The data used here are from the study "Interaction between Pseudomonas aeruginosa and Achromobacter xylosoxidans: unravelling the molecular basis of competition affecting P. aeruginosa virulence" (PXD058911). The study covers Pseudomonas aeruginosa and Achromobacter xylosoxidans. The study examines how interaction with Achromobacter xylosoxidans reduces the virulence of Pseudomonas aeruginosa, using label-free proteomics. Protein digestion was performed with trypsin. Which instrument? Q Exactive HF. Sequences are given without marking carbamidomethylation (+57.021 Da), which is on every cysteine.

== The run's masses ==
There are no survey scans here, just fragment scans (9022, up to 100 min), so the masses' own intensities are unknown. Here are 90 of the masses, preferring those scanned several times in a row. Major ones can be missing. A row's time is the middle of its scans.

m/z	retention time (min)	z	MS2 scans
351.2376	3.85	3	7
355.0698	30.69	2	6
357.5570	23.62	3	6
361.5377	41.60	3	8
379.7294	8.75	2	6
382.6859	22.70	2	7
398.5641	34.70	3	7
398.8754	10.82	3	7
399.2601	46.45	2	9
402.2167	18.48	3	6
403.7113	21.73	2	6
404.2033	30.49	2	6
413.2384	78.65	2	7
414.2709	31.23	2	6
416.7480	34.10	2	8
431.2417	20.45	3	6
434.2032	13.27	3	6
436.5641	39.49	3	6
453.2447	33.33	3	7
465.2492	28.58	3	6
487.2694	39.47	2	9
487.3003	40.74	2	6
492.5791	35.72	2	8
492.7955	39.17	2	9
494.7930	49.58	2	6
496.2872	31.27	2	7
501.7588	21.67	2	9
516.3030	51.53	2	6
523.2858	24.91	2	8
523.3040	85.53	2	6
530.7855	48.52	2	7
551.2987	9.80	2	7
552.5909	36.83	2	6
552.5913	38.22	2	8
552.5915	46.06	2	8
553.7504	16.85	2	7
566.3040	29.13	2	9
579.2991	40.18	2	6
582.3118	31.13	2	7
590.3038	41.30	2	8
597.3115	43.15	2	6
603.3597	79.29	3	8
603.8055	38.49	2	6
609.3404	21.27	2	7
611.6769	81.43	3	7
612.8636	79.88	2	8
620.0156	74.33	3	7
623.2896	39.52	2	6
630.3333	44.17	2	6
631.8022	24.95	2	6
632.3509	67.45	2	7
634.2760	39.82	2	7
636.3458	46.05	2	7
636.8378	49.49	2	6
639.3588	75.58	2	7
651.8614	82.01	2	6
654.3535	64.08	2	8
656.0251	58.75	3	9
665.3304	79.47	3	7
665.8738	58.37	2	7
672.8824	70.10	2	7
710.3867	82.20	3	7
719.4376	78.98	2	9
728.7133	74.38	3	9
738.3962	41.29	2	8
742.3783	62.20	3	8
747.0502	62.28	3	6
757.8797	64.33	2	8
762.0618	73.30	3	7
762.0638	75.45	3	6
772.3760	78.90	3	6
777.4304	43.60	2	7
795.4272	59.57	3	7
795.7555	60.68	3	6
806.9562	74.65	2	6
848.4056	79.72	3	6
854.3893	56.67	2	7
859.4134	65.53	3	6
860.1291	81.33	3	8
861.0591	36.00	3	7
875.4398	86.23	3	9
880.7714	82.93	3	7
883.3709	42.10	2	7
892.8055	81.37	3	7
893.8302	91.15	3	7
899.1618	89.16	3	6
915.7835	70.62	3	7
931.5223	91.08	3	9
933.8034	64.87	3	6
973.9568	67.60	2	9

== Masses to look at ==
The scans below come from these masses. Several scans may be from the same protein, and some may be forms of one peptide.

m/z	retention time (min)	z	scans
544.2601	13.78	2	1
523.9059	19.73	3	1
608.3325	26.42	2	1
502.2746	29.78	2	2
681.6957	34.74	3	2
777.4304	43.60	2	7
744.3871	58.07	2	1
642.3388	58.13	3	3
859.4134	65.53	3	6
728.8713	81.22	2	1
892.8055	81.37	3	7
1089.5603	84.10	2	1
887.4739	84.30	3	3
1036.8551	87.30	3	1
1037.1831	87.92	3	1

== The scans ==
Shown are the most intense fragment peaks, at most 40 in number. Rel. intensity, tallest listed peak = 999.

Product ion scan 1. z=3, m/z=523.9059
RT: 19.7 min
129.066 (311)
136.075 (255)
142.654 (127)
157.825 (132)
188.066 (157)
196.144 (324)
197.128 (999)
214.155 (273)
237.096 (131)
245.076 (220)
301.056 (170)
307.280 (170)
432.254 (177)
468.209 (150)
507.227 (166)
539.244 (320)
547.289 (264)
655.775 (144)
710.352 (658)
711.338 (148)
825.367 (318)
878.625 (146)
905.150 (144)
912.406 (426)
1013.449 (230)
Ions assigned:
432.254 y3 +REK
547.289 y4 +D
710.352 y5 +Y
825.367 y6 +D
912.406 y7 +S
1013.449 y8 +T
507.227 y8++
655.775 y11-H2O++
468.209 b4-H2O
539.244 b5-H2O
214.155 a2
245.076 ED internal
136.075 imm(Y)
Likeliest peptide: QIEDATSDYDREK
Posterior probability: 99%

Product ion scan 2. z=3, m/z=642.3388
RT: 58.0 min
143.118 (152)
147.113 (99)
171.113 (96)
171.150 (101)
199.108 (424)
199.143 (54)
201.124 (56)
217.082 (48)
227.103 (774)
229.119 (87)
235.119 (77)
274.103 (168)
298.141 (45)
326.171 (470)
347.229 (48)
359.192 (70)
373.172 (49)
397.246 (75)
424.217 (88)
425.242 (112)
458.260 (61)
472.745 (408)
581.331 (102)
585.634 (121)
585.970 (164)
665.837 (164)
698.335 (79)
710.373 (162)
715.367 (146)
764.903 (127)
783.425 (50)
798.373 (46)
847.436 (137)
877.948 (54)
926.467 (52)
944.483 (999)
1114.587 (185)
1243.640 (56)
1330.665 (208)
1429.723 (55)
Ions assigned:
147.113 y1 +K
347.229 y3 +SL
581.331 y5 +SF
710.373 y6 +E
847.436 y7 +H
424.217 y7++
944.483 y8 +P
472.745 y8++
1114.587 y10 +GL
1243.640 y11 +E
1330.665 y12 +S
665.837 y12++
1429.723 y13 +V
715.367 y13++
764.903 y14++ +V
877.948 y16++ +PE
585.634 y16+++
171.113 b2 +VA
926.467 y8-H2O
143.118 a2
171.150 VV-CO internal
199.108 PE-CO internal
199.143 VV internal
201.124 SL internal
217.082 SE internal
227.103 PE internal
229.119 EV internal
235.119 PH internal
274.103 SEG internal
298.141 APE internal
326.171 PEV internal
373.172 VSEG internal
425.242 PEVV internal
585.970 y16+++ 13C
Likeliest peptide: VAPEVVSEGLPHESFSLK
Posterior probability: 99%

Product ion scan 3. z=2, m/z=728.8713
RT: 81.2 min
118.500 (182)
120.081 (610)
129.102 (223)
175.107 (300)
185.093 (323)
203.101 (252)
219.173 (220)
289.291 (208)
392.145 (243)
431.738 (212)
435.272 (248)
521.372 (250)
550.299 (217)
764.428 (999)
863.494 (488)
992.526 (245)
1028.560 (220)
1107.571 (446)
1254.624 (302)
Ions assigned:
435.272 y3 +FLR
550.299 y4 +D
764.428 y6 +TI
863.494 y7 +V
992.526 y8 +E
1107.571 y9 +D
1254.624 y10 +F
203.101 b2 +TT
185.093 b2-H2O
175.107 a2
392.145 FDE internal
120.081 imm(F)
Likeliest peptide: TTFDEVTIDFLR
Posterior probability: 99%

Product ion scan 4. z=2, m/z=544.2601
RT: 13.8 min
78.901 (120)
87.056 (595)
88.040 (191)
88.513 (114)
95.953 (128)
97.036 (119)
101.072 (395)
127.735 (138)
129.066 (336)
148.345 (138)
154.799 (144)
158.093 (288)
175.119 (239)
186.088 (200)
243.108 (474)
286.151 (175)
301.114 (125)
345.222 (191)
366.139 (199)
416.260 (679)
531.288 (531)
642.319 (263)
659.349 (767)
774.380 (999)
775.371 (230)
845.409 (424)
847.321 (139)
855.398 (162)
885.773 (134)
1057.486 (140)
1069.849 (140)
Ions assigned:
175.119 y1 +R
345.222 y3 +GI
416.260 y4 +A
531.288 y5 +D
659.349 y6 +Q
774.380 y7 +D
845.409 y8 +A
129.066 b2 +GA
243.108 b3 +N
158.093 y1-NH3
642.319 y6-NH3
101.072 a2
186.088 AN internal
301.114 NAD internal
87.056 imm(N)
88.040 imm(D)
Likeliest peptide: GANADQDAGIR
Posterior probability: 99%

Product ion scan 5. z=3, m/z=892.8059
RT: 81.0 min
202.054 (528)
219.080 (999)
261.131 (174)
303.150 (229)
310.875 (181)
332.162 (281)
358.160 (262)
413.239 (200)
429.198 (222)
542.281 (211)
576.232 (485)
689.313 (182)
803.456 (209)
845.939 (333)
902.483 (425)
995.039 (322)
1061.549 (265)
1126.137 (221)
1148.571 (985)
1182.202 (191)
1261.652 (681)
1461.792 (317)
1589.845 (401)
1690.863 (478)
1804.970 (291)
Ions assigned:
803.456 y7
1061.549 y9 +EE
1148.571 y10 +S
1261.652 y11 +I
1461.792 y13 +TV
1589.845 y15 +GA
1690.863 y16 +T
845.939 y16++
902.483 y17++ +L
219.080 b2 +AM(ox)
332.162 b3 +L
576.232 b5 +ED
689.313 b6 +I
358.160 LED internal
413.239 DIAI internal
429.198 EDIA internal
Likeliest peptide: AM(ox)LEDIAILTGATVISEETGKQLEK
Posterior probability: 99%

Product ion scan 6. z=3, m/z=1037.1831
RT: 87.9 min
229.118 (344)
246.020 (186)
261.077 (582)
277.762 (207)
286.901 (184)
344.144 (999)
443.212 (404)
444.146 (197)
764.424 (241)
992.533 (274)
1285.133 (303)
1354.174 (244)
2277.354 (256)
Ions assigned:
764.424 y6
992.533 y8 +EV
229.118 b2 +DL
344.144 b3 +D
443.212 b4 +V
Likeliest peptide: DLDVVSPLLYQ(deam)HASGGTTFDEVTIDFLR
Posterior probability: 30%
Close rivals: DLDVVSPLLYQHASGGTTFDEVTIDFLR with an M+1 precursor (prob. 25%); another sequence or form (prob. 45%)
Either deamidation, or the instrument picked a heavier isotope.

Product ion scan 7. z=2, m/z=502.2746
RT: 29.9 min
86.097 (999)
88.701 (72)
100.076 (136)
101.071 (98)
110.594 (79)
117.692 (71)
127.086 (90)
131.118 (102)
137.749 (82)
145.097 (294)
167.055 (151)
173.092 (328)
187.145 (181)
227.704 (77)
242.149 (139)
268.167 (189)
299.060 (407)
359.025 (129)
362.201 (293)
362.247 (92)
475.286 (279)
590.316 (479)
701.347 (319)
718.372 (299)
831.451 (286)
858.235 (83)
Ions assigned:
362.201 y4
475.286 y5 +L
590.316 y6 +D
718.372 y7 +Q
831.451 y8 +L
173.092 b2 +AT
701.347 y7-NH3
268.167 b3-H2O
145.097 a2
242.149 LQ internal
86.097 imm(L/I)
101.071 imm(Q)
Likeliest peptide: ATLQDLGSAK
Posterior probability: 99%

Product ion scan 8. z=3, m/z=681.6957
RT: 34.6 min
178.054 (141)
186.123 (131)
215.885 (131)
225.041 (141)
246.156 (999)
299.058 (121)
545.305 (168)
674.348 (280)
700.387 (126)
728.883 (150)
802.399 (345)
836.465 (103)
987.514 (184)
Ions assigned:
246.156 y2 +AR
545.305 y5 +AID
674.348 y6 +E
802.399 y7 +Q
987.514 y9 +GK
728.883 y14++
700.387 b6
186.123 GK internal
Likeliest peptide: KEDTIIIDGAGKQEAIDAR
Posterior probability: 90%

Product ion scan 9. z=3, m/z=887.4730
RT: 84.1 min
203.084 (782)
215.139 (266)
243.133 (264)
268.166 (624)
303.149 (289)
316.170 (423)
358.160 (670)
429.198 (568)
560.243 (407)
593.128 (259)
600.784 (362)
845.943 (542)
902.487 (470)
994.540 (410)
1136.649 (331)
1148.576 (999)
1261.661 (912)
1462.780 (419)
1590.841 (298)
Against scan 5, the neutral mass is about 16.00 Da lighter. Shared peaks include scan 5's y10, y11, y16++ and y17++. Shifted by that mass: scan 5's b2 to 203.084, b3 to 316.170, b5 to 560.243.
Ions assigned:
1148.576 y10
1261.661 y11 +I
845.943 y16++
902.487 y17++ +L
994.540 y19++ +AI
203.084 b2 +AM
316.170 b3 +L
560.243 b5 +ED
215.139 LT internal
243.133 LE internal
358.160 LED internal
429.198 EDIA internal
Likeliest peptide: AMLEDIAILTGATVISEETGKQLEK
Posterior probability: 90%

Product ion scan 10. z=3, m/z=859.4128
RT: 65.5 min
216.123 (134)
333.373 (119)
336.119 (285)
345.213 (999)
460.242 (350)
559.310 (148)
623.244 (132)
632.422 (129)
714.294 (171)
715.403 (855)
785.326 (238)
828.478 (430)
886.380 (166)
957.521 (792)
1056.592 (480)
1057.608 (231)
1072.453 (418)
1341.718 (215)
Ions assigned:
345.213 y3 +PTK
460.242 y4 +D
559.310 y5 +V
715.403 y7 +GV
828.478 y8 +I
957.521 y9 +E
1056.592 y10 +V
1341.718 y13 +GDL
714.294 b7
785.326 b8 +A
886.380 b9 +T
1072.453 b11 +GE
336.119 YGD internal
Likeliest peptide: GNHGYNAATGEYGDLVEIGVVDPTK
Posterior probability: 99%

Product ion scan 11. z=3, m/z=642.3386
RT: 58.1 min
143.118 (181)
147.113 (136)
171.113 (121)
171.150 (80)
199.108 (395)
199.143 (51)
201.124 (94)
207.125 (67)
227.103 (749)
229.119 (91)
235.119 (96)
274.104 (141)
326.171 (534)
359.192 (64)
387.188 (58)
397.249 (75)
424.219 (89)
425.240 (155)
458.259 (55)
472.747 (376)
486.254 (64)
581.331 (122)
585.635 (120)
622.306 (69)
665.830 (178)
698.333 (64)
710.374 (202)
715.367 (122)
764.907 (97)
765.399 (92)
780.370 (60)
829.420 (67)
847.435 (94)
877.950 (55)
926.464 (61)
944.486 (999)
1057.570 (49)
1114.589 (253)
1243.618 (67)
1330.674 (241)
Same precursor as scan 2 and at about the same time. Shared peaks include that scan's y10, y11, y12, y12++, y13++, y14++, y16++ and y16+++.
Ions assigned:
147.113 y1 +K
581.331 y5
710.374 y6 +E
847.435 y7 +H
424.219 y7++
944.486 y8 +P
472.747 y8++
1057.570 y9 +L
1114.589 y10 +G
1243.618 y11 +E
1330.674 y12 +S
665.830 y12++
715.367 y13++ +V
764.907 y14++ +V
829.420 y15++ +E
877.950 y16++ +P
585.635 y16+++
171.113 b2 +VA
926.464 y8-H2O
143.118 a2
171.150 VV-CO internal
199.108 PE-CO internal
199.143 VV internal
201.124 SL internal
207.125 PH-CO internal
227.103 PE internal
229.119 EV internal
235.119 PH internal
274.104 SEG internal
326.171 PEV internal
387.188 SEGL internal
425.240 PEVV internal
Likeliest peptide: VAPEVVSEGLPHESFSLK
Posterior probability: 99%

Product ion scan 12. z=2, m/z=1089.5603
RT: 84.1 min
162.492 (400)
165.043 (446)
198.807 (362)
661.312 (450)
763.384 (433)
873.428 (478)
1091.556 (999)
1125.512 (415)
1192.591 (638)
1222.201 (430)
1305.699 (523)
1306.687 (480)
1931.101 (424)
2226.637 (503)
Ions assigned:
763.384 y7
1091.556 y11
1192.591 y12 +T
1305.699 y13 +L
873.428 b8
Likeliest peptide: AM(ox)LEDIAILTGATVISEETGK
Posterior probability: 60%
Close rivals: another sequence or form (prob. 40%)

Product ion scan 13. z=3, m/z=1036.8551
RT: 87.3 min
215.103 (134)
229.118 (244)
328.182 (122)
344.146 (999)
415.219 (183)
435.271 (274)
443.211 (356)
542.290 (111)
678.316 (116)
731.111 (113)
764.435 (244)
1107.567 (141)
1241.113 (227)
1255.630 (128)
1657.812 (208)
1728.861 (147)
Against scan 3, the neutral mass is about 1651.82 Da heavier. Shared peaks include scan 3's y3, y6 and y9.
Ions assigned:
435.271 y3 +FLR
764.435 y6 +TID
1107.567 y9 +DEV
1657.812 y15
1728.861 y16 +A
229.118 b2 +DL
344.146 b3 +D
443.211 b4 +V
542.290 b5 +V
415.219 a4
215.103 DV internal
Likeliest peptide: DLDVVSPLLYQHASGGTTFDEVTIDFLR
Posterior probability: 90%

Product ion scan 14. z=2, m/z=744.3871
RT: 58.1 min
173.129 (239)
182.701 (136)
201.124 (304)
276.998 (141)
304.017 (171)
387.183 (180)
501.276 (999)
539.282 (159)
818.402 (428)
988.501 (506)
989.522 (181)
Ions assigned:
501.276 y4
818.402 y7 +TTD
988.501 y9 +GI
201.124 b2 +SL
387.183 b4 +AD
539.282 b6-H2O
173.129 a2
Likeliest peptide: SLADLGITTDPQTR
Posterior probability: 90%

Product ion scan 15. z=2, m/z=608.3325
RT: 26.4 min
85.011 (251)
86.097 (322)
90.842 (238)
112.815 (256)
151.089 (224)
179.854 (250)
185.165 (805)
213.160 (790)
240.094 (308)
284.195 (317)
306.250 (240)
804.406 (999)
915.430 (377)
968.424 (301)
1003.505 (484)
Ions assigned:
804.406 y8
1003.505 y10 +AQ
213.160 b2 +VL
284.195 b3 +A
915.430 y9-NH3
185.165 a2
86.097 imm(L/I)
Likeliest peptide: VLAQGAEEGTLK
Posterior probability: 90%

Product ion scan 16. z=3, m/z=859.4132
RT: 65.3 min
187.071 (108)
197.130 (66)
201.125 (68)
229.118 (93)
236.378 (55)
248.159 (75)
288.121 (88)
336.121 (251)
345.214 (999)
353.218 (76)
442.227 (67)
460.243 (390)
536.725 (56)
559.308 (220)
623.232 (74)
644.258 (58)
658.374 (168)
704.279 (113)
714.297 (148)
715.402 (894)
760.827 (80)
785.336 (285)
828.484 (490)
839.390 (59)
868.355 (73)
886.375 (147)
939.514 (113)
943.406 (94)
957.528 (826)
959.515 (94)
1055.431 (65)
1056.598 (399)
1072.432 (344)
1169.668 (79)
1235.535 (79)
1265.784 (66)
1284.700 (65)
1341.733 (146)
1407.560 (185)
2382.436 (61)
The same precursor as scan 10 and at about the same time. Shared peaks include that scan's y3, y4, y5, y7, y8, y9, y10 and y13.
Ions assigned:
248.159 y2 +TK
345.214 y3 +P
460.243 y4 +D
559.308 y5 +V
658.374 y6 +V
715.402 y7 +G
828.484 y8 +I
957.528 y9 +E
1056.598 y10 +V
1169.668 y11 +L
1284.700 y12 +D
1341.733 y13 +G
714.297 b7
785.336 b8 +A
886.375 b9 +T
943.406 b10 +G
1072.432 b11 +E
536.725 b11++
1407.560 b14 +YGD
704.279 b14++
760.827 b15++ +L
442.227 y4-H2O
939.514 y9-H2O
868.355 b9-H2O
1055.431 b11-NH3
187.071 GE internal
201.125 DL-CO internal
229.118 DL internal
288.121 TGE internal
336.121 YGD internal
Likeliest peptide: GNHGYNAATGEYGDLVEIGVVDPTK
Posterior probability: 99%

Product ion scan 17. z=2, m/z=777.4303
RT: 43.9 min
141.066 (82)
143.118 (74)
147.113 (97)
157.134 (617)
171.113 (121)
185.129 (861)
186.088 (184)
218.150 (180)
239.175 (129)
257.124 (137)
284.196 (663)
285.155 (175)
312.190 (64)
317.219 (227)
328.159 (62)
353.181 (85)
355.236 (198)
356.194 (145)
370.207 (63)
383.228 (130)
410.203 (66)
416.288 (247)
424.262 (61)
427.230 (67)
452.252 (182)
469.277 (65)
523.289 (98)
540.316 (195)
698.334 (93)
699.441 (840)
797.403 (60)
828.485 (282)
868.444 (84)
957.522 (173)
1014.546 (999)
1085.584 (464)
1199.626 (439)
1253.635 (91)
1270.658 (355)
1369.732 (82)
Ions assigned:
147.113 y1 +K
218.150 y2 +A
317.219 y3 +V
416.288 y4 +V
699.441 y7 +PSV
828.485 y8 +E
957.522 y9 +E
1014.546 y10 +G
1085.584 y11 +A
1199.626 y12 +N
1270.658 y13 +A
1369.732 y14 +V
185.129 b2 +AI
284.196 b3 +V
355.236 b4 +A
469.277 b5 +N
540.316 b6 +A
1253.635 y13-NH3
452.252 b5-NH3
523.289 b6-NH3
157.134 a2
143.118 VA-CO internal
171.113 VA internal
186.088 AN internal
257.124 ANA internal
285.155 VAN internal
356.194 VANA internal
383.228 PSVV internal
Likeliest peptide: AIVANAGEEPSVVVAK
Posterior probability: 99%

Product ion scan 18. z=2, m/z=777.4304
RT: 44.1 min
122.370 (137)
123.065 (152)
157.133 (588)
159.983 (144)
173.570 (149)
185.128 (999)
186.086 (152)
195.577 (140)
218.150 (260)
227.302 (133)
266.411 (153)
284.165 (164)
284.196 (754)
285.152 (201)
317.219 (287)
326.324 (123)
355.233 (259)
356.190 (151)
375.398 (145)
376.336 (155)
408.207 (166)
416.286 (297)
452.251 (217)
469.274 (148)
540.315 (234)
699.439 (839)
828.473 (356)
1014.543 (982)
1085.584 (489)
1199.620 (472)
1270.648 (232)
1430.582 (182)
Same precursor as scan 17 and at about the same time. Recurring here: scan 17's y3, y4, y7, y8, y10, y11, y12 and y13.
Ions assigned:
218.150 y2 +AK
317.219 y3 +V
416.286 y4 +V
699.439 y7 +PSV
828.473 y8 +E
1014.543 y10 +GE
1085.584 y11 +A
1199.620 y12 +N
1270.648 y13 +A
185.128 b2 +AI
284.196 b3 +V
355.233 b4 +A
469.274 b5 +N
540.315 b6 +A
452.251 b5-NH3
157.133 a2
186.086 AN internal
356.190 VANA internal
Likeliest peptide: AIVANAGEEPSVVVAK
Posterior probability: 99%

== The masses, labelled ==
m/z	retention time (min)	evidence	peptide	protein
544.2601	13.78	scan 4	GANADQDAGIR	groEL
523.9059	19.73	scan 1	QIEDATSDYDREK	groEL
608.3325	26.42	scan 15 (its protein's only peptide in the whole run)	VLAQGAEEGTLK	TetR/AcrR family transcriptional regulator (A0A9X3KWP8) (rests on one peptide)
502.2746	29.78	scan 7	ATLQDLGSAK	groEL
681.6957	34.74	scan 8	KEDTIIIDGAGKQEAIDAR	groEL
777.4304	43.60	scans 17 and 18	AIVANAGEEPSVVVAK	groEL
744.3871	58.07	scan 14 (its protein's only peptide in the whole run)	SLADLGITTDPQTR	Flagellar hook-associated protein 2 (A0A1R1JN21) (rests on one peptide)
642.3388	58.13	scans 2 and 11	VAPEVVSEGLPHESFSLK	Type VI secretion system tube protein Hcp (A0A0D6HUB7)
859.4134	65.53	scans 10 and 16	GNHGYNAATGEYGDLVEIGVVDPTK	groEL
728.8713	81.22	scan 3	TTFDEVTIDFLR	Type VI secretion system tube protein Hcp (A0A0D6HUB7)
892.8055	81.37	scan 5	AM(ox)LEDIAILTGATVISEETGKQLEK	groEL
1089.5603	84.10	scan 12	AM(ox)LEDIAILTGATVISEETGK (uncertain)	groEL, if the peptide is right
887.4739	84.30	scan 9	AMLEDIAILTGATVISEETGKQLEK	groEL
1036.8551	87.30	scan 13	DLDVVSPLLYQHASGGTTFDEVTIDFLR	Type VI secretion system tube protein Hcp (A0A0D6HUB7)
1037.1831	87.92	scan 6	DLDVVSPLLYQ(deam)HASGGTTFDEVTIDFLR (only a guess)	Type VI secretion system tube protein Hcp (A0A0D6HUB7), if the peptide is right

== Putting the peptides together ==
- Scans 1, 4, 5, 7, 8, 9, 10, 16, 17 and 18: 7 peptides of Chaperonin GroEL (groEL, A0A1R1JRB9, Alcaligenes xylosoxydans). These scans cover residues 287-321, 327-345, 352-364, 431-441, 453-468 and 474-498 of its 540 residues. Scan 12 may belong here too.
- Scans 2, 3, 11 and 13: 3 peptides of Type VI secretion system tube protein Hcp (BIZ92_30075, A0A0D6HUB7, Alcaligenes xylosoxydans). These scans cover residues 64-91 and 114-131 of its 167 residues. Scan 6 may belong here too.